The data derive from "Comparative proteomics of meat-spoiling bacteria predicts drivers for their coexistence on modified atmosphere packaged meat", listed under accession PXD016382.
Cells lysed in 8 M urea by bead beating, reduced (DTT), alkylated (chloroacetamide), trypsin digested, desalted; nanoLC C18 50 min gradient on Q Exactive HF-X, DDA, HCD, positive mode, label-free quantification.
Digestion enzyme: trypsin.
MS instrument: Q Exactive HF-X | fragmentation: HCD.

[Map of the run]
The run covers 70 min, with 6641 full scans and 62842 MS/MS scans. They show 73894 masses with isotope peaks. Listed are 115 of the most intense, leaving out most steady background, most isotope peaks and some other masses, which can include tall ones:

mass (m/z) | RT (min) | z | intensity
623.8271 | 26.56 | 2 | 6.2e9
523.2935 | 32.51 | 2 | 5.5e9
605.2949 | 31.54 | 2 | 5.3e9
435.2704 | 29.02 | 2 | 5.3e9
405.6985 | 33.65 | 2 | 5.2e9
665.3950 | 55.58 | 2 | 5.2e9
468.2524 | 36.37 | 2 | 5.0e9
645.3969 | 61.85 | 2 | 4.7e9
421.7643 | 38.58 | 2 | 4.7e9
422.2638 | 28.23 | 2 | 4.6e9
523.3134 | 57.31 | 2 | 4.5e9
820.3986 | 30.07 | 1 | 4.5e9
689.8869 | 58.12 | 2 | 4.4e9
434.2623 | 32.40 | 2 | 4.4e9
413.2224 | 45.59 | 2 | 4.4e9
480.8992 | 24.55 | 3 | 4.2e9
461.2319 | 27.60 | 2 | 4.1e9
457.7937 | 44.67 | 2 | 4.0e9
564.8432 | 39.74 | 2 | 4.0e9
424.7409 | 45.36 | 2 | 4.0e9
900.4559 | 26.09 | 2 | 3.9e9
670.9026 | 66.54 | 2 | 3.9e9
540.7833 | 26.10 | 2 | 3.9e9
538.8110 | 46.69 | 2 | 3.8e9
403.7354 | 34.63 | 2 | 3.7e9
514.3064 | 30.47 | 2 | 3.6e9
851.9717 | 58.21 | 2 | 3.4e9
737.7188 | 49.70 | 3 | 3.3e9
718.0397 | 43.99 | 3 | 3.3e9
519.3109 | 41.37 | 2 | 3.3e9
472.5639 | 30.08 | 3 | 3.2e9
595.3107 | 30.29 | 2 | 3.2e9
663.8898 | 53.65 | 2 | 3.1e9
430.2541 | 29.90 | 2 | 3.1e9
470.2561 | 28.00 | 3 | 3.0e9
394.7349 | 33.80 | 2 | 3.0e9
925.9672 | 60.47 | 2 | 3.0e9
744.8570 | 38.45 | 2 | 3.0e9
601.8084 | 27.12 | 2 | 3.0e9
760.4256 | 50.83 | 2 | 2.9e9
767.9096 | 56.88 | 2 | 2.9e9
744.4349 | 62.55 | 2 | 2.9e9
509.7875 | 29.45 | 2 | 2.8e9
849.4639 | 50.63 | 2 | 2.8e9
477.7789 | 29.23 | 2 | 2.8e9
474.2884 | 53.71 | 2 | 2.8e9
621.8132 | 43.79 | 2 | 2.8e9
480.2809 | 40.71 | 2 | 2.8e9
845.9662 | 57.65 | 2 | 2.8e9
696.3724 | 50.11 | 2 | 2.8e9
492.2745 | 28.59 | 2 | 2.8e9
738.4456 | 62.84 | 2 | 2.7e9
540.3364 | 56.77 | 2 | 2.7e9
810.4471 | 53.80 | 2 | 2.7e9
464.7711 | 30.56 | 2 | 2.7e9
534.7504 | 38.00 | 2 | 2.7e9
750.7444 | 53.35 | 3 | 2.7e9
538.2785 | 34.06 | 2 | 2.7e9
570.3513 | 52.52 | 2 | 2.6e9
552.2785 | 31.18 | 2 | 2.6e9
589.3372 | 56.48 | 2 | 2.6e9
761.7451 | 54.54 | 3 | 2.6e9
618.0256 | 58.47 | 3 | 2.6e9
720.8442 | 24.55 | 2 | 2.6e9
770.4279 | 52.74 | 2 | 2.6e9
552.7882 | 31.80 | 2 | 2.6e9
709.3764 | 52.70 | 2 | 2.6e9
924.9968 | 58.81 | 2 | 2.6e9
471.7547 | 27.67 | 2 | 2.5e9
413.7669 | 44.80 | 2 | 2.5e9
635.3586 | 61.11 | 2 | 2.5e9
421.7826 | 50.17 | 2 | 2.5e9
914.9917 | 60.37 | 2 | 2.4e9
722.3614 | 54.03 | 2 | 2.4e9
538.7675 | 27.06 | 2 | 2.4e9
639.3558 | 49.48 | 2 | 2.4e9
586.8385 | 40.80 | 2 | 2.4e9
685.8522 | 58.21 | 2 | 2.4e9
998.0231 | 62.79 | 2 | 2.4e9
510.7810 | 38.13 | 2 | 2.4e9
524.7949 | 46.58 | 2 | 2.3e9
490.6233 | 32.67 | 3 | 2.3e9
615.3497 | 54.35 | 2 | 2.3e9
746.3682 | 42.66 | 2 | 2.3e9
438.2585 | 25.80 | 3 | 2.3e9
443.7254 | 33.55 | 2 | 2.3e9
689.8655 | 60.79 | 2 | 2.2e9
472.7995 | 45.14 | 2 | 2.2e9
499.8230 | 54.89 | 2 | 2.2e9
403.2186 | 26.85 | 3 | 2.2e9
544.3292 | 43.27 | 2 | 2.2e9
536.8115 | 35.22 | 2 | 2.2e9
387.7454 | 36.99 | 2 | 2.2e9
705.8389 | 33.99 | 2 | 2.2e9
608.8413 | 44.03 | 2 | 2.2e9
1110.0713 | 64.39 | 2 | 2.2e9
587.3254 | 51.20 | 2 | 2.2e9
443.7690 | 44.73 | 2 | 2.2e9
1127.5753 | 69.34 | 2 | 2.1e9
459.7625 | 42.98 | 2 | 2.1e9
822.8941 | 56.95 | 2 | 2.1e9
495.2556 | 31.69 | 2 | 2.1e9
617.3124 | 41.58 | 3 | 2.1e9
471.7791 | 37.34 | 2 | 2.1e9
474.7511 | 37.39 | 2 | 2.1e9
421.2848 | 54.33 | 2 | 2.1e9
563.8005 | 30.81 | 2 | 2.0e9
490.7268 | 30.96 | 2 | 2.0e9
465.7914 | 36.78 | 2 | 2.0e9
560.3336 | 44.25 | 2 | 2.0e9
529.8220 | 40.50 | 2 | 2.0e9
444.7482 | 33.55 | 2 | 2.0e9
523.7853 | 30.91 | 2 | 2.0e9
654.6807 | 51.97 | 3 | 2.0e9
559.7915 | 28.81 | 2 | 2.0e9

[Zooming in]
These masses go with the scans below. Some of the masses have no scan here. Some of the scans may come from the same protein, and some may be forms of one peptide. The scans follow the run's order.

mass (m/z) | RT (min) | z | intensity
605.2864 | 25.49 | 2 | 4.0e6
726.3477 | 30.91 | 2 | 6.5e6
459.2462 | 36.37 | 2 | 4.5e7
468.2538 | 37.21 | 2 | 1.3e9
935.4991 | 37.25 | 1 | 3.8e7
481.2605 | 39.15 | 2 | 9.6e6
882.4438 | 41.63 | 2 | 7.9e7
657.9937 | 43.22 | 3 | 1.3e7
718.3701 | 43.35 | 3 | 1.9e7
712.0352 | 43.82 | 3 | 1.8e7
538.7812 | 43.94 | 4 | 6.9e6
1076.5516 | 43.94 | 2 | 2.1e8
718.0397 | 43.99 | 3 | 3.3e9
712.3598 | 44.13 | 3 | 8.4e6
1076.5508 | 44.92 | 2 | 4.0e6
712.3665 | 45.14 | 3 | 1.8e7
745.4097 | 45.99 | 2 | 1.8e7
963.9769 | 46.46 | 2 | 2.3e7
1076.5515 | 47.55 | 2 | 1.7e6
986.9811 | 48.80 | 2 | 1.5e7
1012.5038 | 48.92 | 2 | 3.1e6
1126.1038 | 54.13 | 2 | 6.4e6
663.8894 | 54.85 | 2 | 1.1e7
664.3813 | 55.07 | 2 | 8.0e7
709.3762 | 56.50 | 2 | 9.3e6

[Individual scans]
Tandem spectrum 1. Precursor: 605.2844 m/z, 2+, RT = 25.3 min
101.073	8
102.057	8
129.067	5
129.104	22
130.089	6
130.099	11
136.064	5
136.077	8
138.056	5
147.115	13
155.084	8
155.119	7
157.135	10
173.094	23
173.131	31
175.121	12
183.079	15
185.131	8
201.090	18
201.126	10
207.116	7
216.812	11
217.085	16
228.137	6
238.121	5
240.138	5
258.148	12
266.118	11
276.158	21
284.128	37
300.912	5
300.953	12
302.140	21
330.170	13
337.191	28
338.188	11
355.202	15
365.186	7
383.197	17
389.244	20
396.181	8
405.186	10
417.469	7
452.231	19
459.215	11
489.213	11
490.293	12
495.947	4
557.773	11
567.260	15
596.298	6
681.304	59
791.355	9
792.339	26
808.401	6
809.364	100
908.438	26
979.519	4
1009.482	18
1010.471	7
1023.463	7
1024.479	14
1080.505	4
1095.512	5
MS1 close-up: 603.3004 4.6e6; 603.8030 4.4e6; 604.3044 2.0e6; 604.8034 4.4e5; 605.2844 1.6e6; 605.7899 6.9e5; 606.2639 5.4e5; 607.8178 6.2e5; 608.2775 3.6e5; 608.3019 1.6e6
Peak identities: 101.073 imm Q, 102.057 a(1), 136.077 imm Y, 173.094 a(2), 173.131 int(TV-CO), 175.121 y(1), 183.079 b(2)-H2O, 201.090 b(2), 201.126 int(TV), 228.137 int(VQ), 284.128 b(3)-H2O, 302.140 b(3), 338.188 y(2), 383.197 b(4)-H2O, 396.181 y(6)-H2O^2, 405.186 y(6)^2, 452.231 y(3), 567.260 y(4), 681.304 y(5), 791.355 y(6)-H2O, 792.339 y(6)-NH3, 809.364 y(6), 908.438 y(7), 1009.482 y(8)
First choice: EATVQNDNYR
Estimated confidence: near certain

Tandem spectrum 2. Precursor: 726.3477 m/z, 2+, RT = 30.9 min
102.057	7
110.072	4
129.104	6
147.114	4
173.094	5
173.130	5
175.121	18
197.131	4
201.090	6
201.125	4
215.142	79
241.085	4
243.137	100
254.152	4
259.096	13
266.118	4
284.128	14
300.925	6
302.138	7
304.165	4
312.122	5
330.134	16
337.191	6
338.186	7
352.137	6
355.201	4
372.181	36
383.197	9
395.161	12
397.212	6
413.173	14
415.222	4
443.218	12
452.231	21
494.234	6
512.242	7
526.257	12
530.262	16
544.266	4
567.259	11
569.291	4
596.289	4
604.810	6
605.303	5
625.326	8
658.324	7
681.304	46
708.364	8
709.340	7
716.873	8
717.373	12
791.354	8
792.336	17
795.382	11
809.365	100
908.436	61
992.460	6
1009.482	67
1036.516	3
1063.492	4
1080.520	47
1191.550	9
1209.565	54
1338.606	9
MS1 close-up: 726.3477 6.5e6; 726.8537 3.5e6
Compared with scan 1, this peptide measures about 242.13 Da heavier. Recurring here: that scan's y(1), y(2), y(3), y(4), y(5), y(6), y(7) and y(8). Shifted by that mass: scan 1's b(2) to 443.218 (b(4) here), b(3) to 544.266 (b(5) here).
Peak identities: 102.057 imm E, 173.094 int(AT), 173.130 int(TV-CO), 175.121 y(1), 201.090 int(EA), 201.125 int(TV), 215.142 a(2), 241.085 int(EE-H2O), 243.137 b(2), 259.096 int(EE), 284.128 int(EAT-H2O), 302.138 int(EAT), 312.122 int(EEA-H2O), 330.134 int(EEA), 338.186 y(2), 372.181 b(3), 415.222 a(4), 443.218 b(4), 452.231 y(3), 526.257 b(5)-H2O, 544.266 b(5), 567.259 y(4), 625.326 b(6)-H2O, 681.304 y(5), 791.354 y(6)-H2O, 792.336 y(6)-NH3, 809.365 y(6), 908.436 y(7), 992.460 y(8)-NH3, 1009.482 y(8), 1063.492 y(9)-NH3, 1080.520 y(9), 1191.550 y(10)-H2O, 1209.565 y(10), 1338.606 y(11)
First choice: IEEATVQNDNYR
Estimated confidence: near certain

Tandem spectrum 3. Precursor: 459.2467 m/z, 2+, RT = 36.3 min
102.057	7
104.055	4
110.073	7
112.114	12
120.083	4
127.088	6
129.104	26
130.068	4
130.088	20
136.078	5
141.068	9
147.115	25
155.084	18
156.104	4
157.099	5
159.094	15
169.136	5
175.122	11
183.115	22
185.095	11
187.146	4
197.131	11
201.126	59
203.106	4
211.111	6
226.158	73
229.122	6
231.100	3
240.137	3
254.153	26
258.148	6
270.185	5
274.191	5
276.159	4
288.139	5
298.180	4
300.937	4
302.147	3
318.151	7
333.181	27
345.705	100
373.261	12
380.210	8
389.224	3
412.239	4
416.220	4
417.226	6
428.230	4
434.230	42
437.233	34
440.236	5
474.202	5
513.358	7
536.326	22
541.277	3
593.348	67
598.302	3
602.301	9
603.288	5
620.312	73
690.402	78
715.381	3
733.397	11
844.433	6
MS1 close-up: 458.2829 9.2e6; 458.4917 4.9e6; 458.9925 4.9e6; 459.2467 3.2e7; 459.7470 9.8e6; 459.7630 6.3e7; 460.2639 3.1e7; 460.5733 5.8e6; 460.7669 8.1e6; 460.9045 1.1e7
Peak identities: 102.057 imm E, 129.104 y(1)-H2O, 130.088 y(1)-NH3, 147.115 y(1), 157.099 a(2), 159.094 imm W, 185.095 b(2), 258.148 y(2)-H2O, 270.185 a(3), 276.159 y(2), 298.180 b(3), 302.147 y(5)-NH3^2, 333.181 y(3), 416.220 y(4)-H2O, 434.230 y(4), 474.202 int(WTGE), 602.301 y(5)-H2O, 603.288 y(5)-NH3, 620.312 y(5), 715.381 y(6)-H2O, 733.397 y(6)
First choice: TT(-h2o)IWTGEK
Estimated confidence: toss-up
Runners-up: T(-h2o)TIWTGEK, long shot
These differ only in where the modification sits.

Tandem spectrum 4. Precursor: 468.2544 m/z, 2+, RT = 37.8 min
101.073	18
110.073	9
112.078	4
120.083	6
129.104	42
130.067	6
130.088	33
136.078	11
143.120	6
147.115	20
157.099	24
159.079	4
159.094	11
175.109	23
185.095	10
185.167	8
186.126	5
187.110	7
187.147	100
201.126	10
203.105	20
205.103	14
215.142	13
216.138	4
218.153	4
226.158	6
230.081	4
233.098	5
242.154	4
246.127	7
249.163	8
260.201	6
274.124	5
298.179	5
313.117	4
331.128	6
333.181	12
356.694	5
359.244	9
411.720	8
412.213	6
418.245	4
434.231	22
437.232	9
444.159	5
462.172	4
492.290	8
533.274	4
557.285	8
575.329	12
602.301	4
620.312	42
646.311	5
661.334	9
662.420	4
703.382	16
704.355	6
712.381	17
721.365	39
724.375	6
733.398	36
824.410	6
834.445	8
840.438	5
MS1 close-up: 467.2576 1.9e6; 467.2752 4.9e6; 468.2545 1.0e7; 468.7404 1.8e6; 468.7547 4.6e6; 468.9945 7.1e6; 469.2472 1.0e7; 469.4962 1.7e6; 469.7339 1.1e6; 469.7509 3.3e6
Peak identities: 129.104 y(1)-H2O, 130.088 y(1)-NH3, 147.115 y(1), 159.094 imm W, 175.109 a(2), 185.095 b(2)-H2O, 203.105 b(2), 298.179 b(3)-H2O, 333.181 y(3), 434.231 y(4), 602.301 y(5)-H2O, 620.312 y(5), 733.398 y(6), 834.445 y(7)
First choice: TTIWTGEK
Estimated confidence: very likely

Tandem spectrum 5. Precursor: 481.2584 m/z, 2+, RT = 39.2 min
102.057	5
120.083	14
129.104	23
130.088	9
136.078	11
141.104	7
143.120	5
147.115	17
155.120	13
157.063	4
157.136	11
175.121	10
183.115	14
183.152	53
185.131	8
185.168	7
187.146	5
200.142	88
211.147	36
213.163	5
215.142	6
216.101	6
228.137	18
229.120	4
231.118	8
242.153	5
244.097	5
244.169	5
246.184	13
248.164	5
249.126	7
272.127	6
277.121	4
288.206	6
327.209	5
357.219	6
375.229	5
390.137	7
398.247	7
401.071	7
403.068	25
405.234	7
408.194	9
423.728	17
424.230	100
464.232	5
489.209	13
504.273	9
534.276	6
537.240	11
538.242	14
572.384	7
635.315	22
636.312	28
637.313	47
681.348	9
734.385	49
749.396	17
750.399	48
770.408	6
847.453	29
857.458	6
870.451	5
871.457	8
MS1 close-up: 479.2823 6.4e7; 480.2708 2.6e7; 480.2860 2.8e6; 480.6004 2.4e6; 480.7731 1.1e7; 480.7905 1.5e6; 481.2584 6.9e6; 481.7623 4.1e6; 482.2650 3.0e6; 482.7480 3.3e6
Peak identities: 102.057 imm E, 129.104 y(1)-H2O, 130.088 y(1)-NH3, 147.115 y(1), 200.142 a(2), 228.137 b(2), 246.184 y(2), 327.209 b(3), 357.219 y(3)-H2O, 375.229 y(3), 390.137 int(MEE), 489.209 int(VMEE), 504.273 y(4), 635.315 y(5), 734.385 y(6)
First choice: NIVMEEVK
Estimated confidence: near certain

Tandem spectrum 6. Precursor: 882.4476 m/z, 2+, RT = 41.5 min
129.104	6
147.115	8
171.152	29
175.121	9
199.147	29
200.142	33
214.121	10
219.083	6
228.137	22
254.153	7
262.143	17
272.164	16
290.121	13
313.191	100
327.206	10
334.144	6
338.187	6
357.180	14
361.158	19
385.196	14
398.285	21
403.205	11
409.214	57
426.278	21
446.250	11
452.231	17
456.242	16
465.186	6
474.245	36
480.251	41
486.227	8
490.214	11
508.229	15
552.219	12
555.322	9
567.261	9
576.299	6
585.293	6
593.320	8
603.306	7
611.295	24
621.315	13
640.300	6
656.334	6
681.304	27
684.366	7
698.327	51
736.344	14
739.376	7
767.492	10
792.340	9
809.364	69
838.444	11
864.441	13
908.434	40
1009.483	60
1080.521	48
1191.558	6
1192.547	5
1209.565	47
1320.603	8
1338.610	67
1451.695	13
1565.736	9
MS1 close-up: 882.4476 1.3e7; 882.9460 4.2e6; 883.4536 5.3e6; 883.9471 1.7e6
Against scan 2, this peptide measures about 312.20 Da heavier. The peaks in common include scan 2's y(4), y(5), y(6), y(7), y(8), y(9), y(10) and y(11). Shifted by that mass: that scan's b(3) to 684.366 (b(6) here).
Peak identities: 171.152 a(2), 175.121 y(1), 199.147 b(2), 200.142 int(NI-CO), 214.121 int(VN), 228.137 int(NI), 254.153 int(ATV-H2O), 272.164 int(ATV), 313.191 b(3), 327.206 int(VNI), 338.187 y(2), 357.180 int(NIE), 398.285 a(4), 426.278 b(4), 452.231 y(3), 486.227 int(NIEE), 555.322 b(5), 567.261 y(4), 681.304 y(5), 684.366 b(6), 792.340 y(6)-NH3, 809.364 y(6), 838.444 b(8)-H2O, 908.434 y(7), 1009.483 y(8), 1080.521 y(9), 1191.558 y(10)-H2O, 1192.547 y(10)-NH3, 1209.565 y(10), 1320.603 y(11)-H2O, 1338.610 y(11), 1451.695 y(12), 1565.736 y(13)
First choice: VVNIEEATVQNDNYR
Estimated confidence: near certain

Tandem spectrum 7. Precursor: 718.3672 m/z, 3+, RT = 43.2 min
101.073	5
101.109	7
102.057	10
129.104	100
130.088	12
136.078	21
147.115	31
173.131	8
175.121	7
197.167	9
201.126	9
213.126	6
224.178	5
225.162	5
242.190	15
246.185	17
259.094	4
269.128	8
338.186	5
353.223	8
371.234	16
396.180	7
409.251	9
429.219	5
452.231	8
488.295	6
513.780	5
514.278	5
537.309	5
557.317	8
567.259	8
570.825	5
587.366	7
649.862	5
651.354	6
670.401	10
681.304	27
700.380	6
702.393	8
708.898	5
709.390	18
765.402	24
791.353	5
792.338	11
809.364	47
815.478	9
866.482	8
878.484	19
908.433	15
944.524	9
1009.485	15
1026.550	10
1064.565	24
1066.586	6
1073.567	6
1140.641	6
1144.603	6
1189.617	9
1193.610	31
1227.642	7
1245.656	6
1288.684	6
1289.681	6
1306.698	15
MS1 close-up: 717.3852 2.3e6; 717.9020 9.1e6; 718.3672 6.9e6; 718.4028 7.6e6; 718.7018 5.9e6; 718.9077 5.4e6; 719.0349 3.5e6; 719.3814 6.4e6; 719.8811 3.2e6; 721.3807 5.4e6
Against scan 6, the neutral mass is about 389.20 Da heavier. Recurring here: scan 6's y(1), y(2), y(3), y(4), y(5), y(6), y(7) and y(8). Moved by the same mass: scan 6's b(3) to 702.393 (b(6) here), b(4) to 815.478 (b(7) here), b(5) to 944.524 (b(8) here), b(6) to 1073.567 (b(9) here).
Peak identities: 101.073 imm Q, 101.109 a(1), 102.057 imm E, 136.078 imm Y, 175.121 y(1), 338.186 y(2), 396.180 y(6)-H2O^2, 452.231 y(3), 488.295 b(4), 567.259 y(4), 587.366 b(5), 681.304 y(5), 702.393 b(6), 791.353 y(6)-H2O, 792.338 y(6)-NH3, 809.364 y(6), 815.478 b(7), 908.433 y(7), 944.524 b(8), 1009.485 y(8), 1073.567 b(9), 1144.603 b(10), 1227.642 b(11)-H2O, 1245.656 b(11)
First choice: KPYVVN(deam)IEEATVQNDNYR
Estimated confidence: near certain

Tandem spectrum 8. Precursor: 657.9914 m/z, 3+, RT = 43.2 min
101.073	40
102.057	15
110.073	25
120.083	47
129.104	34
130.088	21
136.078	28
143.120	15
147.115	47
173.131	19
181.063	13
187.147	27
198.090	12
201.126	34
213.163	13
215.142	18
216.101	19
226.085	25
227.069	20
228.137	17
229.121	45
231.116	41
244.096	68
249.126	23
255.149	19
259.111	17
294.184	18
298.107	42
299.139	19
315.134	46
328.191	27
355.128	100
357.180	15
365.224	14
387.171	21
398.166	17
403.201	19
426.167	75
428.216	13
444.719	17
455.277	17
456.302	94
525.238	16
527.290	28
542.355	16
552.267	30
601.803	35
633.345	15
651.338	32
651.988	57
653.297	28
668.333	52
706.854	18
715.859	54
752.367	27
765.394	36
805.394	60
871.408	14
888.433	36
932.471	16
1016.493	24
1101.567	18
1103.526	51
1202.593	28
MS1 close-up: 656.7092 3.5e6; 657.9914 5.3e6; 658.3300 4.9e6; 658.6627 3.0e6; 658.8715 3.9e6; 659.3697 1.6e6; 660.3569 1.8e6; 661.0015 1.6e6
Peak identities: 101.073 a(1), 102.057 imm E, 110.073 imm H, 120.083 imm F, 129.104 y(1)-H2O, 130.088 y(1)-NH3, 147.115 y(1), 201.126 int(VE-CO), 216.101 a(2), 226.085 b(2)-H2O, 227.069 b(2)-NH3, 228.137 int(GAV), 229.121 int(VE), 244.096 b(2), 294.184 y(2), 298.107 b(3)-NH3, 299.139 int(SGAT(-h2o)), 315.134 b(3), 328.191 int(VEV), 355.128 b(4)-NH3, 357.180 int(GAVE), 365.224 y(3), 403.201 y(7)^2, 426.167 b(5)-NH3, 444.719 y(8)^2, 525.238 b(6)-NH3, 552.267 y(11)^2, 601.803 y(12)^2, 651.338 y(13)^2, 651.988 precursor-H2O^3, 653.297 b(7)-H2O, 668.333 y(6), 706.854 y(14)-H2O^2, 715.859 y(14)^2, 752.367 b(8)-H2O, 765.394 y(15)^2, 805.394 y(7), 871.408 y(8)-NH3, 888.433 y(8), 1016.493 y(10), 1103.526 y(11), 1202.593 y(12)
First choice: QDAGAVEVVSGAT(-h2o)HSSEAFK
Estimated confidence: very likely

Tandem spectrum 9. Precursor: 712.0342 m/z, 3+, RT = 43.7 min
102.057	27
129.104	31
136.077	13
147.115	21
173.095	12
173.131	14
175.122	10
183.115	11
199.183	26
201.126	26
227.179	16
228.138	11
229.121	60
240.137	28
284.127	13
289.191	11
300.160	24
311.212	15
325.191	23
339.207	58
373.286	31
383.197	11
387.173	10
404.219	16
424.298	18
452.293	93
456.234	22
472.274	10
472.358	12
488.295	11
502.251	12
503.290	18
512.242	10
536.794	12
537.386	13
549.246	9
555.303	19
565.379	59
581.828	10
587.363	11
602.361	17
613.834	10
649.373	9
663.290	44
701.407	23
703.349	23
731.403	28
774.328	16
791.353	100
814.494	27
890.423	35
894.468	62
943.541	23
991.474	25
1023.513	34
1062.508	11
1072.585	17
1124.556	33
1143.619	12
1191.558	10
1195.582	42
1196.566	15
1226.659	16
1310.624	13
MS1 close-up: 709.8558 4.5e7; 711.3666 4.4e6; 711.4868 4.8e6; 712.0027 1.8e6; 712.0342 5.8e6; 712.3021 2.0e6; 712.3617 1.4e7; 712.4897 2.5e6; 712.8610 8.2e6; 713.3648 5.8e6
Against scan 7, this peptide measures about 19.00 Da lighter. Recurring here: scan 7's b(4), b(5) and y(1).
Peak identities: 102.057 imm E, 136.077 imm Y, 175.122 y(1), 387.173 y(6)-H2O^2, 472.274 b(8)^2, 488.295 b(4), 536.794 b(9)^2, 549.246 y(4), 587.363 b(5), 613.834 b(11)-H2O^2, 663.290 y(5), 701.407 b(6), 774.328 y(6)-NH3, 791.353 y(6), 814.494 b(7), 890.423 y(7), 943.541 b(8), 991.474 y(8), 1062.508 y(9), 1072.585 b(9), 1143.619 b(10), 1191.558 y(10), 1226.659 b(11)-H2O
First choice: KPYVVNIEEATVQND(-h2o)NYR
Estimated confidence: very likely

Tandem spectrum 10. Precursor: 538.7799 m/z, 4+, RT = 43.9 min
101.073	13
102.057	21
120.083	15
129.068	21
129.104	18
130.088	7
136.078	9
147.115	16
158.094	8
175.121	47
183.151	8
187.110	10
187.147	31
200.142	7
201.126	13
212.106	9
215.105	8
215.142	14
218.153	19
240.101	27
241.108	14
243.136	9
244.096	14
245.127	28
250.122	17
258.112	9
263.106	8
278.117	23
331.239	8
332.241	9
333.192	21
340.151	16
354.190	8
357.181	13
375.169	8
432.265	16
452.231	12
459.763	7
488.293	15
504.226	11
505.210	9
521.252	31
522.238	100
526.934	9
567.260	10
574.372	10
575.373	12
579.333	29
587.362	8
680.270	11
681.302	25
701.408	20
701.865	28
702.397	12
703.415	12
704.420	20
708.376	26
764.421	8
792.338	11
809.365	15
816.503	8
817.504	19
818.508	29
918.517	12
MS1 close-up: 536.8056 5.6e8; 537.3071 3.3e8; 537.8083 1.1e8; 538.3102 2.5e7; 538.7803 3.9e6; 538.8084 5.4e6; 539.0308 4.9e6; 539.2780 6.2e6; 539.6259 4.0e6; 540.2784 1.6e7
Relative to scan 7, the neutral mass is about 0.99 Da lighter. Recurring here: that scan's b(4), b(5), y(1), y(3), y(4), y(5) and y(6). Shifted by that mass: scan 7's b(6) to 701.408.
Peak identities: 101.073 imm Q, 102.057 imm E, 136.078 imm Y, 158.094 y(1)-NH3, 175.121 y(1), 452.231 y(3), 488.293 b(4), 567.260 y(4), 587.362 b(5), 681.302 y(5), 701.408 b(6), 792.338 y(6)-NH3, 809.365 y(6)
First choice: KPYVVNIEEATVQNDNYR
Estimated confidence: very likely
Probably co-isolated: QESQHSPIEFVTGR (3+, m/z 538.94): 258.112 b(2), 333.192 y(3), 432.265 y(4), 579.333 y(5), 708.376 y(6), 918.517 y(8)

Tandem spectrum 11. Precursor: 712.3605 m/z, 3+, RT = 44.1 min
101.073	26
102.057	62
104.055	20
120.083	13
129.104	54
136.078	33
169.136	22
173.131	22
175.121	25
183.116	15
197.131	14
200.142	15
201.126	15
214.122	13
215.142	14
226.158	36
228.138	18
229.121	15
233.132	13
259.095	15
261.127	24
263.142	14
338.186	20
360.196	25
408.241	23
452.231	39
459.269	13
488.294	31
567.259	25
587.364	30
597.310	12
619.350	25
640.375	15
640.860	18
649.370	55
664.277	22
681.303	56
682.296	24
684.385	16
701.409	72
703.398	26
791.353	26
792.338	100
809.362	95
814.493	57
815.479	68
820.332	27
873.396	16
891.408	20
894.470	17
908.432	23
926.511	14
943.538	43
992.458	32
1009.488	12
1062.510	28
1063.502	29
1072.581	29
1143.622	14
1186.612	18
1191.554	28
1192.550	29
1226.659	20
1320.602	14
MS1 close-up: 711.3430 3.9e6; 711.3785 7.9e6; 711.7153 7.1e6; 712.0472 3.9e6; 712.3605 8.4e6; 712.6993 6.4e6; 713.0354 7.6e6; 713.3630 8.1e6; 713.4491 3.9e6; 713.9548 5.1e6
Peak identities: nothing assigned
First choice: unidentified

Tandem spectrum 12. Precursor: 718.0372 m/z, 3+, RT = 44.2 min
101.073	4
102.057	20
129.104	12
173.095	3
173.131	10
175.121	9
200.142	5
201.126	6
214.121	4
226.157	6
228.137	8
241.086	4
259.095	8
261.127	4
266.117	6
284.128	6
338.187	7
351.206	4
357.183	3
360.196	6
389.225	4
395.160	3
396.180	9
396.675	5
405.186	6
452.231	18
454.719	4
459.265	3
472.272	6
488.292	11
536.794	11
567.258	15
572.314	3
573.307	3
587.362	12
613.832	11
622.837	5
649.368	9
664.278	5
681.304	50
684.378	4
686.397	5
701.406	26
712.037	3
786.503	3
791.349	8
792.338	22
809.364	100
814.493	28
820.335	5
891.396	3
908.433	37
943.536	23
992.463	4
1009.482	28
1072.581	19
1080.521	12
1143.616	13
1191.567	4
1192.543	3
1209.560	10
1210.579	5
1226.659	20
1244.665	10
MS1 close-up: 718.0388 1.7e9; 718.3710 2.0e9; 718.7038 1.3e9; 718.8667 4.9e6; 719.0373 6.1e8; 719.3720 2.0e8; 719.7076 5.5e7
The same neutral mass as scan 10, at another charge and at about the same time. The peaks in common include scan 10's b(4), b(5), b(6), y(1), y(3), y(4), y(5) and y(6).
Peak identities: 101.073 imm Q, 102.057 imm E, 173.095 int(AT), 173.131 int(TV-CO), 175.121 y(1), 200.142 int(NI-CO), 201.126 int(TV), 214.121 int(VN), 226.157 b(2), 228.137 int(NI), 241.086 int(EE-H2O), 259.095 int(EE), 261.127 int(PY), 338.187 y(2), 351.206 b(6)^2, 357.183 int(NIE), 360.196 int(PYV), 389.225 b(3), 396.180 y(6)-H2O^2, 396.675 y(6)-NH3^2, 405.186 y(6)^2, 452.231 y(3), 454.719 y(7)^2, 459.265 int(PYVV), 472.272 b(8)^2, 488.292 b(4), 536.794 b(9)^2, 567.258 y(4), 572.314 b(10)^2, 573.307 int(PYVVN), 587.362 b(5), 613.832 b(11)-H2O^2, 622.837 b(11)^2, 664.278 y(5)-NH3, 681.304 y(5), 684.378 b(6)-NH3, 686.397 int(PYVVNI), 701.406 b(6), 712.037 precursor-H2O^3, 791.349 y(6)-H2O, 792.338 y(6)-NH3, 809.364 y(6), 814.493 b(7), 908.433 y(7), 943.536 b(8), 992.463 y(8)-NH3, 1009.482 y(8), 1072.581 b(9), 1080.521 y(9), 1143.616 b(10), 1192.543 y(10)-NH3, 1209.560 y(10), 1226.659 b(11)-H2O, 1244.665 b(11)
First choice: KPYVVNIEEATVQNDNYR
Estimated confidence: near certain

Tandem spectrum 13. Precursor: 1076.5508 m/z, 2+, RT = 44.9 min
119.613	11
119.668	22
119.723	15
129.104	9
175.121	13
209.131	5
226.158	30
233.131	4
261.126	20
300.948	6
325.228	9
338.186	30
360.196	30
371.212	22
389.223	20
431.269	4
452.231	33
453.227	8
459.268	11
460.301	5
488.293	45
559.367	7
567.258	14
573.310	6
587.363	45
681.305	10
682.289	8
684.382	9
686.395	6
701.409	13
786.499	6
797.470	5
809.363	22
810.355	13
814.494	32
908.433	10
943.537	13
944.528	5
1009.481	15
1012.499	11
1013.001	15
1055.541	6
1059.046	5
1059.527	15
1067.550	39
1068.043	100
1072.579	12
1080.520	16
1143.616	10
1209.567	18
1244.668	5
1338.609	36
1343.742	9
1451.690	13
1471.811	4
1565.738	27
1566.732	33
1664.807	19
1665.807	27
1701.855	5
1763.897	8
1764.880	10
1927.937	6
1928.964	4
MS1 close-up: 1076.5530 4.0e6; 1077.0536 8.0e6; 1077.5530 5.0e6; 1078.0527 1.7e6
Same neutral mass as scan 12, in a different charge state. Recurring here: scan 12's y(3), y(4), y(5), y(6), y(7), y(8), y(9) and y(10).
Peak identities: 175.121 y(1), 209.131 b(2)-NH3, 226.158 b(2), 233.131 int(PY-CO), 261.126 int(PY), 338.186 y(2), 360.196 int(PYV), 371.212 b(3)-H2O, 389.223 b(3), 452.231 y(3), 459.268 int(PYVV), 460.301 a(4), 488.293 b(4), 559.367 a(5), 567.258 y(4), 573.310 int(PYVVN), 587.363 b(5), 681.305 y(5), 684.382 b(6)-NH3, 686.395 int(PYVVNI), 701.409 b(6), 786.499 a(7), 797.470 b(7)-NH3, 809.363 y(6), 814.494 b(7), 908.433 y(7), 943.537 b(8), 1009.481 y(8), 1012.499 y(17)^2, 1013.001 y(17)^2 13C, 1067.550 precursor-H2O^2, 1068.043 precursor-NH3^2, 1072.579 b(9), 1080.520 y(9), 1143.616 b(10), 1209.567 y(10), 1244.668 b(11), 1338.609 y(11), 1343.742 b(12), 1451.690 y(12), 1471.811 b(13), 1565.738 y(13), 1566.732 y(13) 13C, 1664.807 y(14), 1665.807 y(14) 13C
First choice: KPYVVNIEEATVQNDNYR
Estimated confidence: near certain

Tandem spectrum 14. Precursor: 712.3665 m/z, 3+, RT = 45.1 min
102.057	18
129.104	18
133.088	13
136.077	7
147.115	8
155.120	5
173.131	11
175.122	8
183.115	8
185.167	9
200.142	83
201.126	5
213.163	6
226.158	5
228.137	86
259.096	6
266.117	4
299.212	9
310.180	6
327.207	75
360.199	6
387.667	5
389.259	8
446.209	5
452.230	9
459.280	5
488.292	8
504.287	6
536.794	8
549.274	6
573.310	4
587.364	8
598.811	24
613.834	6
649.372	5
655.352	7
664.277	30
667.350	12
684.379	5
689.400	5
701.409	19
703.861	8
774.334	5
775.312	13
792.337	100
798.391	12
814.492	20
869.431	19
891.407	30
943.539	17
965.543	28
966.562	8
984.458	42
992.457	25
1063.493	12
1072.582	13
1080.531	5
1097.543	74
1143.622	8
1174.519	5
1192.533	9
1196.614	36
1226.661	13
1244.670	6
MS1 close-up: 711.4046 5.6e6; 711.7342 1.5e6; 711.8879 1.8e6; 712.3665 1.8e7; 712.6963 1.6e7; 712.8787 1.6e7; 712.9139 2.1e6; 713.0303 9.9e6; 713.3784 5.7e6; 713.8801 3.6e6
Peak identities: 102.057 imm E, 136.077 imm Y, 175.122 y(1), 226.158 b(2), 327.207 int(VNI), 360.199 int(PYV), 387.667 y(6)-H2O^2, 446.209 y(7)^2, 452.230 y(3), 488.292 b(4), 536.794 b(9)^2, 573.310 int(PYVVN), 587.364 b(5), 613.834 b(11)-H2O^2, 664.277 y(5), 684.379 b(6)-NH3, 701.409 b(6), 774.334 y(6)-H2O, 775.312 y(6)-NH3, 792.337 y(6), 814.492 b(7), 891.407 y(7), 943.539 b(8), 992.457 y(8), 1063.493 y(9), 1072.582 b(9), 1143.622 b(10), 1174.519 y(10)-H2O, 1192.533 y(10), 1226.661 b(11)-H2O, 1244.670 b(11)
First choice: KPYVVNIEEATVQN(-nh3)DNYR
Estimated confidence: long shot

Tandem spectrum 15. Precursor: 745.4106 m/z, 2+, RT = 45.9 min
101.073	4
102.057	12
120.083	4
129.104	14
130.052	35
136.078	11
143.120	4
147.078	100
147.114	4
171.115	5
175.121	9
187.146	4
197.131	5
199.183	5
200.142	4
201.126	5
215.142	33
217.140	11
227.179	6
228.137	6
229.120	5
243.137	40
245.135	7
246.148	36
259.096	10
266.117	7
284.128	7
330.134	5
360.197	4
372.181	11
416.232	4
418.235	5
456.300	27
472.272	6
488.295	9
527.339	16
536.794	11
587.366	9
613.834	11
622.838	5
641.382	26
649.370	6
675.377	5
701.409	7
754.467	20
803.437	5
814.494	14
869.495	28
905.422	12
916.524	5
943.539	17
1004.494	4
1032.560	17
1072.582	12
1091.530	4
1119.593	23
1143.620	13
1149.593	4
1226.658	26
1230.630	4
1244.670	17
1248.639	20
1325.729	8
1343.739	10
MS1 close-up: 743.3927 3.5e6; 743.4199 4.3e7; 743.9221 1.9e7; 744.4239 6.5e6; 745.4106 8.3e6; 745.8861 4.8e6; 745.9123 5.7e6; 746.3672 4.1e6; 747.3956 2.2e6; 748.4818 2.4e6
Relative to scan 13, this peptide measures about 662.28 Da lighter. Recurring here: that scan's b(5), b(6), b(7), b(8), b(9), b(10), b(11) and b(12). Moved by the same mass: that scan's y(6) to 147.078 (y(1) here), y(7) to 246.148 (y(2) here), y(9) to 418.235 (y(4) here).
Peak identities: 101.073 imm Q, 102.057 imm E, 130.052 y(1)-NH3, 136.078 imm Y, 147.078 y(1), 201.126 int(TV), 215.142 int(IE-CO), 228.137 y(2)-H2O, 229.120 y(2)-NH3, 243.137 int(IE), 246.148 y(2), 259.096 int(EE), 330.134 int(EEA), 360.197 int(PYV), 372.181 int(IEE), 418.235 y(4), 472.272 b(8)^2, 488.295 b(4), 536.794 b(9)^2, 587.366 b(5), 613.834 b(11)-H2O^2, 622.838 b(11)^2, 701.409 b(6), 814.494 b(7), 943.539 b(8), 1072.582 b(9), 1143.620 b(10), 1226.658 b(11)-H2O, 1244.670 b(11), 1325.729 b(12)-H2O, 1343.739 b(12)
First choice: KPYVVNIEEATVQ
Estimated confidence: near certain

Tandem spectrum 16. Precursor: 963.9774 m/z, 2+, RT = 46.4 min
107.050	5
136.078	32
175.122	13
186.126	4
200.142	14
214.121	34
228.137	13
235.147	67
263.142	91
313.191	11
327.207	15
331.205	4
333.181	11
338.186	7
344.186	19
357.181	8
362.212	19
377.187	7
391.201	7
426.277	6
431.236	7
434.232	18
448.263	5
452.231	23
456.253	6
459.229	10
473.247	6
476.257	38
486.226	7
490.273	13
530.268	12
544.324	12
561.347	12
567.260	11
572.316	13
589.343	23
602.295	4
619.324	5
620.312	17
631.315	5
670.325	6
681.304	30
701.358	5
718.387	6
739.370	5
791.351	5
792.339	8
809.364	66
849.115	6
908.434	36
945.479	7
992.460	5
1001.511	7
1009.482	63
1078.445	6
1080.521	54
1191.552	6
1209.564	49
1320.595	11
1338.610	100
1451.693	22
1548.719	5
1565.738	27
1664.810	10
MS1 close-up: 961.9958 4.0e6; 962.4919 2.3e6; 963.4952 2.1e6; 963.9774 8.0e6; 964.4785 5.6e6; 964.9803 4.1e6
Relative to scan 6, this peptide measures about 163.06 Da heavier. Shared peaks include scan 6's y(6), y(7), y(8), y(9), y(10), y(11), y(12) and y(13). Moved by the same mass: scan 6's b(2) to 362.212 (b(3) here), b(3) to 476.257 (b(4) here), b(4) to 589.343 (b(5) here), b(5) to 718.387 (b(6) here).
Peak identities: 136.078 imm Y, 175.122 y(1), 186.126 int(VN-CO), 200.142 int(NI-CO), 214.121 int(VN), 228.137 int(NI), 235.147 a(2), 263.142 b(2), 313.191 int(VVN), 327.207 int(VNI), 338.186 y(2), 357.181 int(NIE), 362.212 b(3), 426.277 int(VVNI), 448.263 a(4), 452.231 y(3), 456.253 int(VNIE), 459.229 b(4)-NH3, 476.257 b(4), 486.226 int(NIEE), 561.347 a(5), 567.260 y(4), 572.316 b(5)-NH3, 589.343 b(5), 681.304 y(5), 701.358 b(6)-NH3, 718.387 b(6), 791.351 y(6)-H2O, 792.339 y(6)-NH3, 809.364 y(6), 908.434 y(7), 992.460 y(8)-NH3, 1001.511 b(9)-H2O, 1009.482 y(8), 1080.521 y(9), 1191.552 y(10)-H2O, 1209.564 y(10), 1320.595 y(11)-H2O, 1338.610 y(11), 1451.693 y(12), 1548.719 y(13)-NH3, 1565.738 y(13), 1664.810 y(14)
First choice: YVVNIEEATVQNDNYR
Estimated confidence: near certain

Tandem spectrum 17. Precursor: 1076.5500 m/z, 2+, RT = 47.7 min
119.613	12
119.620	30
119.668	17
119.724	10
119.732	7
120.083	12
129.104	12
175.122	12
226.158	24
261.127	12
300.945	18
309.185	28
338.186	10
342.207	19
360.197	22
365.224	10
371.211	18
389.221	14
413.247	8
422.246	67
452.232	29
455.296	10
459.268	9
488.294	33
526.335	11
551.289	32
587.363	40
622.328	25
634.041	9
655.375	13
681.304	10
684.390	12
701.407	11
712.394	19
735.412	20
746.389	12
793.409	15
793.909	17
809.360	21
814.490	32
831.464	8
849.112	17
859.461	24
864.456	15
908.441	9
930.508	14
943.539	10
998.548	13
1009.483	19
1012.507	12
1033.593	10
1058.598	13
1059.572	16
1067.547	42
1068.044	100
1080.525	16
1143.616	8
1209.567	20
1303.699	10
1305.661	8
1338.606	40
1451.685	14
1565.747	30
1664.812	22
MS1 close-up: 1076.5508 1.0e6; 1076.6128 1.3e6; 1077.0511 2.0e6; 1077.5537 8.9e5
Same precursor as scan 13, but 3 min later. The peaks in common include that scan's y(8), y(9), y(10), y(11), y(12), y(13), y(14) and y(17)^2.
Peak identities: 175.122 y(1), 226.158 b(2), 261.127 int(PY), 338.186 y(2), 360.197 int(PYV), 371.211 b(3)-H2O, 389.221 b(3), 452.232 y(3), 459.268 int(PYVV), 488.294 b(4), 587.363 b(5), 681.304 y(5), 684.390 b(6)-NH3, 701.407 b(6), 809.360 y(6), 814.490 b(7), 908.441 y(7), 943.539 b(8), 1009.483 y(8), 1012.507 y(17)^2, 1067.547 precursor-H2O^2, 1068.044 precursor-NH3^2, 1080.525 y(9), 1143.616 b(10), 1209.567 y(10), 1338.606 y(11), 1451.685 y(12), 1565.747 y(13), 1664.812 y(14)
First choice: KPYVVNIEEATVQNDNYR
Estimated confidence: near certain

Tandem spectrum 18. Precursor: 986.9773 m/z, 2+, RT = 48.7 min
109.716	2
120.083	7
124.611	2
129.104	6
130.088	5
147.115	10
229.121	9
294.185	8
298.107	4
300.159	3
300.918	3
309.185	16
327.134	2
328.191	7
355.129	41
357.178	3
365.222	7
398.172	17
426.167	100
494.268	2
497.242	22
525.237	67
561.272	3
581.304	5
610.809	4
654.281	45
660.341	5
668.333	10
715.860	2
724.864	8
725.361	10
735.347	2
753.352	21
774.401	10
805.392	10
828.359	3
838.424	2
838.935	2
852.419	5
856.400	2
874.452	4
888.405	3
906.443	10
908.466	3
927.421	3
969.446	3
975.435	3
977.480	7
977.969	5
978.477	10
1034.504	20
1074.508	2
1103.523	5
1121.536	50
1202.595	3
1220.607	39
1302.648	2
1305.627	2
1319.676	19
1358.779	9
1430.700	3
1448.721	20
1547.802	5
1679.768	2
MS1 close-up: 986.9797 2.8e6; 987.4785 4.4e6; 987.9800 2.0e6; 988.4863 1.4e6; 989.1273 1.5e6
Compared with scan 8, the neutral mass is about 0.99 Da heavier. Shared peaks include scan 8's y(1), y(2), y(3), y(6) and y(7).
Peak identities: 120.083 imm F, 129.104 y(1)-H2O, 130.088 y(1)-NH3, 147.115 y(1), 229.121 int(VE), 294.185 y(2), 298.107 b(3), 300.159 int(AVE), 327.134 a(4), 328.191 int(VEV), 355.129 b(4), 365.222 y(3), 398.172 a(5), 426.167 b(5), 494.268 y(4), 497.242 a(6), 525.237 b(6), 561.272 y(11)^2, 581.304 y(5), 610.809 y(12)^2, 654.281 b(7), 660.341 y(13)^2, 668.333 y(6), 715.860 y(14)-H2O^2, 724.864 y(14)^2, 725.361 a(8), 735.347 b(8)-H2O, 753.352 b(8), 774.401 y(15)^2, 805.392 y(7), 838.424 y(17)^2, 852.419 b(9), 906.443 y(8), 977.480 y(9), 977.969 precursor-H2O^2, 978.477 precursor-H2O^2 13C, 1034.504 y(10), 1103.523 y(11)-H2O, 1121.536 y(11), 1202.595 y(12)-H2O, 1220.607 y(12), 1302.648 y(13)-NH3, 1305.627 b(14), 1319.676 y(13), 1430.700 y(14)-H2O, 1448.721 y(14), 1547.802 y(15), 1679.768 b(18)
First choice: (pyro)-QDAGAVEVVSGATHSSEAFK
Estimated confidence: near certain

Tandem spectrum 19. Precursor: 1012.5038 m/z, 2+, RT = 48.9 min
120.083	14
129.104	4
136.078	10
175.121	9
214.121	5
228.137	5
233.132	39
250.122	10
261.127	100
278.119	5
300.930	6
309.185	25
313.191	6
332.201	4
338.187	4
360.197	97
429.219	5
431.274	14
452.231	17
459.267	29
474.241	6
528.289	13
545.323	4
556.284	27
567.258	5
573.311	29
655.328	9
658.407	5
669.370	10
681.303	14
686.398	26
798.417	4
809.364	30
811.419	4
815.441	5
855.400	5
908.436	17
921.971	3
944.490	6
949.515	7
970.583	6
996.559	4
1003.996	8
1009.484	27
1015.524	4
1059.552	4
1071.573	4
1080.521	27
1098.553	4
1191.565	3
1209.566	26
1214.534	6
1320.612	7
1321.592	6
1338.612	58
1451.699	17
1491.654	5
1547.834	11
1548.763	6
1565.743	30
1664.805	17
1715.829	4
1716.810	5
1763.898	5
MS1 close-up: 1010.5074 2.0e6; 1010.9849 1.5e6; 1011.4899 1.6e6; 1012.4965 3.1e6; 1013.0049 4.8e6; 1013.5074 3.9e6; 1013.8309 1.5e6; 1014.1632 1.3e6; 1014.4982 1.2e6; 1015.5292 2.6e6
Against scan 16, the neutral mass is about 97.05 Da heavier. Shared peaks include scan 16's y(7), y(8), y(9), y(10), y(11), y(12), y(13) and y(14). Shifted by that mass: that scan's b(2) to 360.197 (b(3) here), b(3) to 459.267 (b(4) here), b(4) to 573.311 (b(5) here), b(5) to 686.398 (b(6) here), b(6) to 815.441 (b(7) here).
Peak identities: 136.078 imm Y, 175.121 y(1), 214.121 int(VN), 228.137 int(NI), 233.132 a(2), 250.122 int(NY-CO), 261.127 b(2), 278.119 int(NY), 313.191 int(VVN), 332.201 a(3), 338.187 y(2), 360.197 b(3), 431.274 a(4), 452.231 y(3), 459.267 b(4), 556.284 b(5)-NH3, 567.258 y(4), 573.311 b(5), 669.370 b(6)-NH3, 681.303 y(5), 686.398 b(6), 798.417 b(7)-NH3, 809.364 y(6), 815.441 b(7), 908.436 y(7), 944.490 b(8), 1003.996 precursor-NH3^2, 1009.484 y(8), 1015.524 b(9), 1080.521 y(9), 1098.553 b(10)-H2O, 1191.565 y(10)-H2O, 1209.566 y(10), 1321.592 y(11)-NH3, 1338.612 y(11), 1451.699 y(12), 1565.743 y(13), 1664.805 y(14)
First choice: PYVVNIEEATVQNDNYR
Estimated confidence: near certain

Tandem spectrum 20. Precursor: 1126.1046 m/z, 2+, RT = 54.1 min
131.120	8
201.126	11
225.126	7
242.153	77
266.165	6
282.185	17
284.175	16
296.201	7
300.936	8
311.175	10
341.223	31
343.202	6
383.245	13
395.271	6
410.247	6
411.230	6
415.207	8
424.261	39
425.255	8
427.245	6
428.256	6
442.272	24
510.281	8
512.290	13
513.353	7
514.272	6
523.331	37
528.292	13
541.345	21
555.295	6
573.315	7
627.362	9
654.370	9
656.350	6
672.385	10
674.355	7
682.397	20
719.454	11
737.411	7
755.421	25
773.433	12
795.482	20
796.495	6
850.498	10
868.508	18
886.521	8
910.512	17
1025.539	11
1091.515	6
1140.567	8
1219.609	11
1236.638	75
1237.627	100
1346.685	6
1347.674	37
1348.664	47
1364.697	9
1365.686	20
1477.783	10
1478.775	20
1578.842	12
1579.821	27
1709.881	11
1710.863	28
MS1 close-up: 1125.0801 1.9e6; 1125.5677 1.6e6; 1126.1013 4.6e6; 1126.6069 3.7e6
Peak identities: 201.126 int(VT), 225.126 b(2)-NH3, 242.153 b(2), 266.165 y(2)-H2O, 284.175 y(2), 341.223 b(3), 343.202 int(TIQ), 383.245 y(3), 424.261 b(4)-H2O, 428.256 int(QVTV), 442.272 b(4), 512.290 y(4), 523.331 b(5)-H2O, 541.345 b(5), 654.370 b(6)-H2O, 672.385 b(6), 682.397 y(6), 755.421 b(7)-H2O, 773.433 b(7), 795.482 y(7), 868.508 b(8)-H2O, 886.521 b(8), 910.512 y(8), 1025.539 y(9), 1140.567 y(10), 1219.609 y(11)-H2O, 1237.627 y(11), 1347.674 y(12)-H2O, 1348.664 y(12)-NH3, 1365.686 y(12), 1478.775 y(13), 1579.821 y(14), 1710.863 y(15)
First choice: LQVTVMTIQPN(deam)DDIGLEVHK
Estimated confidence: very likely
Runners-up: LQVTVMTIQPNDDIGLEVHK as its M+1 isotope, long shot
The 1 Da shift has two readings: isotope or deamidation.

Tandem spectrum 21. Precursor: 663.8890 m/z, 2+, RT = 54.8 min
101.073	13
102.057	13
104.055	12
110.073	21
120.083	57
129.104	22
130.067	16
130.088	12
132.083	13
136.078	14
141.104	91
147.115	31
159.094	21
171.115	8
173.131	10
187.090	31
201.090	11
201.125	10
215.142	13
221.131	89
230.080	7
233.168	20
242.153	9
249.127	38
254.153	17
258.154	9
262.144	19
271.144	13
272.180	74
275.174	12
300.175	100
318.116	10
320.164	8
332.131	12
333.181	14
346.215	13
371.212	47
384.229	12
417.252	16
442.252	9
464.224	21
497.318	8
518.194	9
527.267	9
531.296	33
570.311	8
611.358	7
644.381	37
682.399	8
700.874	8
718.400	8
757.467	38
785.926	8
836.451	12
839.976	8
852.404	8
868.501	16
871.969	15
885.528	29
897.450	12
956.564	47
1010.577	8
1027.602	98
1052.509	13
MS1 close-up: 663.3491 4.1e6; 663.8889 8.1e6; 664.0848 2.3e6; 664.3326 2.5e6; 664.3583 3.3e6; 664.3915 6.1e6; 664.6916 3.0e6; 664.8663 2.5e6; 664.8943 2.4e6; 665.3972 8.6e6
Peak identities: 101.073 imm Q, 129.104 y(1)-H2O, 130.088 y(1)-NH3, 147.115 y(1), 159.094 imm W, 242.153 int(QL), 271.144 int(AAQ), 272.180 a(2), 275.174 y(2), 300.175 b(2), 346.215 y(3), 371.212 b(3), 384.229 int(AAQL), 417.252 y(4), 442.252 b(4), 531.296 y(5), 570.311 b(5), 644.381 y(6), 757.467 y(7), 868.501 y(8)-NH3, 885.528 y(8), 956.564 y(9), 1010.577 y(10)-NH3, 1027.602 y(10)
First choice: LWAAQLINAAQK
Estimated confidence: near certain

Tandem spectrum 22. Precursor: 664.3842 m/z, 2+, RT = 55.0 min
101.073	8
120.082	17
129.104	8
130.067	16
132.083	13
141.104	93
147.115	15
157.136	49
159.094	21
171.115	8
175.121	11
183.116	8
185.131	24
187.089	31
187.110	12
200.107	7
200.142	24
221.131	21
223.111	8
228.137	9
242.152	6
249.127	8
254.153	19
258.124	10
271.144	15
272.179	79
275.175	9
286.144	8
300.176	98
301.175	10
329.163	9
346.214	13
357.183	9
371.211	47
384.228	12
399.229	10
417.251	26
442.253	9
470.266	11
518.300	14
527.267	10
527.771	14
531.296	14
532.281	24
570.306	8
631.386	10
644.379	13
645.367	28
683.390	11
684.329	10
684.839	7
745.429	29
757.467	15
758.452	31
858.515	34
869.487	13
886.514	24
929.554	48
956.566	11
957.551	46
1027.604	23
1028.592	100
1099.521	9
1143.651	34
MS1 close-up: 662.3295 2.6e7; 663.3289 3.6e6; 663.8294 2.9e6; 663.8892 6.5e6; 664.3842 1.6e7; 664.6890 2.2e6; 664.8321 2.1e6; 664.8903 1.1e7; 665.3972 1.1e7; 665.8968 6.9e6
Relative to scan 21, this peptide measures about 0.99 Da heavier. Recurring here: that scan's b(2), b(3), b(4), b(5), y(1), y(2), y(3) and y(4). Moved by the same mass: scan 21's y(5) to 532.281, y(6) to 645.367, y(7) to 758.452, y(8) to 886.514, y(9) to 957.551.
Peak identities: 101.073 imm Q, 129.104 y(1)-H2O, 147.115 y(1), 159.094 imm W, 200.107 int(AQ), 242.152 int(QL), 271.144 int(AAQ), 272.179 a(2), 275.175 y(2), 300.176 b(2), 346.214 y(3), 371.211 b(3), 384.228 int(AAQL), 417.251 y(4), 442.253 b(4), 470.266 int(QLIN(deam)), 532.281 y(5), 570.306 b(5), 645.367 y(6), 683.390 b(6), 758.452 y(7), 869.487 y(8)-NH3, 886.514 y(8), 957.551 y(9), 1028.592 y(10)
First choice: LWAAQLIN(deam)AAQK
Estimated confidence: near certain

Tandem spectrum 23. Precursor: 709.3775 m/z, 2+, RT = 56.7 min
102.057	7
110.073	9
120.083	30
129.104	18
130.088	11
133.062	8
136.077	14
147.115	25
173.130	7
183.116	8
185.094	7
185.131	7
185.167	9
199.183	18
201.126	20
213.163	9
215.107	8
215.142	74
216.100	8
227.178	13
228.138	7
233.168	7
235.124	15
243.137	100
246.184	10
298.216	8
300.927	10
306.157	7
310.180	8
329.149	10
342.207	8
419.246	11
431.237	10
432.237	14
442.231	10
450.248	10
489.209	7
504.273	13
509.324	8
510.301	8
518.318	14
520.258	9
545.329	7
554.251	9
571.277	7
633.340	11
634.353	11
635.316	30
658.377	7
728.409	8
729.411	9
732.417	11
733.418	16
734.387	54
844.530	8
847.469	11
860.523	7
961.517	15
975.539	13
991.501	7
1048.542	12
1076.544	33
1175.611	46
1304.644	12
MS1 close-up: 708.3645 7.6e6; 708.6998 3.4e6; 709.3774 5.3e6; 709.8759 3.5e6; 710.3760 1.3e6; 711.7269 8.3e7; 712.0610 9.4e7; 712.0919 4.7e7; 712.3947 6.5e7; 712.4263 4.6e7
Compared with scan 5, the neutral mass is about 456.24 Da heavier. The peaks in common include scan 5's y(1), y(2), y(4), y(5) and y(6).
Peak identities: 102.057 imm E, 129.104 y(1)-H2O, 130.088 y(1)-NH3, 147.115 y(1), 185.167 int(IV-CO), 213.163 int(IV), 215.107 int(VD), 215.142 a(2), 228.138 int(NI), 243.137 b(2), 246.184 y(2), 329.149 int(VDN), 342.207 b(3), 489.209 int(VMEE), 504.273 y(4), 554.251 b(5)-NH3, 571.277 b(5), 635.316 y(5), 734.387 y(6), 847.469 y(7), 961.517 y(8), 1076.544 y(9), 1175.611 y(10), 1304.644 y(11)
First choice: IEVDNIVMEEVK
Estimated confidence: near certain

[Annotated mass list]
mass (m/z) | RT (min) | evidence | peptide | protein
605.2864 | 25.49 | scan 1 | EATVQNDNYR | Cupin type-2 domain-containing protein (A0A1Z5AYQ9)
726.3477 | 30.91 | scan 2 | IEEATVQNDNYR | Cupin type-2 domain-containing protein (A0A1Z5AYQ9)
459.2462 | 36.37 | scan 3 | TT(-h2o)IWTGEK (site uncertain) | Cupin type-2 domain-containing protein (A0A1Z5AYQ9)
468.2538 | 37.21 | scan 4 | TTIWTGEK | Cupin type-2 domain-containing protein (A0A1Z5AYQ9)
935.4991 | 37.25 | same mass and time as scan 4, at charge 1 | TTIWTGEK | Cupin type-2 domain-containing protein (A0A1Z5AYQ9)
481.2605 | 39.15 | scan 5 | NIVMEEVK | pplA
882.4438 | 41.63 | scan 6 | VVNIEEATVQNDNYR | Cupin type-2 domain-containing protein (A0A1Z5AYQ9)
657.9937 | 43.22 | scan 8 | QDAGAVEVVSGAT(-h2o)HSSEAFK | pplA
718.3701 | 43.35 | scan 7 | KPYVVN(deam)IEEATVQNDNYR | Cupin type-2 domain-containing protein (A0A1Z5AYQ9)
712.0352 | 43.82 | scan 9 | KPYVVNIEEATVQND(-h2o)NYR | Cupin type-2 domain-containing protein (A0A1Z5AYQ9)
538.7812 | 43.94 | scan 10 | KPYVVNIEEATVQNDNYR | Cupin type-2 domain-containing protein (A0A1Z5AYQ9)
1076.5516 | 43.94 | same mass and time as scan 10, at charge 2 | KPYVVNIEEATVQNDNYR | Cupin type-2 domain-containing protein (A0A1Z5AYQ9)
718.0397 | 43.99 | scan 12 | KPYVVNIEEATVQNDNYR | Cupin type-2 domain-containing protein (A0A1Z5AYQ9)
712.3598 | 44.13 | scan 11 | no label | -
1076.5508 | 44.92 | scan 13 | KPYVVNIEEATVQNDNYR | Cupin type-2 domain-containing protein (A0A1Z5AYQ9)
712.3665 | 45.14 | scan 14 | KPYVVNIEEATVQN(-nh3)DNYR (only a guess) | Cupin type-2 domain-containing protein (A0A1Z5AYQ9), if the peptide is right
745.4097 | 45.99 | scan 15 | KPYVVNIEEATVQ | Cupin type-2 domain-containing protein (A0A1Z5AYQ9)
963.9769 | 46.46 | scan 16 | YVVNIEEATVQNDNYR | Cupin type-2 domain-containing protein (A0A1Z5AYQ9)
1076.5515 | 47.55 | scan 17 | KPYVVNIEEATVQNDNYR | Cupin type-2 domain-containing protein (A0A1Z5AYQ9)
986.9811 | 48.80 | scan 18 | (pyro)-QDAGAVEVVSGATHSSEAFK | pplA
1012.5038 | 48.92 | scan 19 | PYVVNIEEATVQNDNYR | Cupin type-2 domain-containing protein (A0A1Z5AYQ9)
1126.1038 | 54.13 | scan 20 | LQVTVMTIQPN(deam)DDIGLEVHK | Cupin type-2 domain-containing protein (A0A1Z5AYQ9)
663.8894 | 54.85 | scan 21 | LWAAQLINAAQK | pplA
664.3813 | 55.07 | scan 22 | LWAAQLIN(deam)AAQK | pplA
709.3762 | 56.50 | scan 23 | IEVDNIVMEEVK | pplA

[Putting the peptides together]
- Scans 1, 2, 3, 4, 6, 7, 9, 10, 12, 13, 15, 16, 17, 19 and 20: 9 peptides of Cupin type-2 domain-containing protein (BN424_mp0067, A0A1Z5AYQ9). These scans cover residues 11-56 of its 135 residues. Scan 14 may belong here too.
- Scans 5, 8, 18, 21, 22 and 23: 4 peptides of Extracellular electron transfer flavoprotein PplA (pplA, A0AAW9K6Z1). These scans cover residues 264-295 and 301-312 of its 312 residues.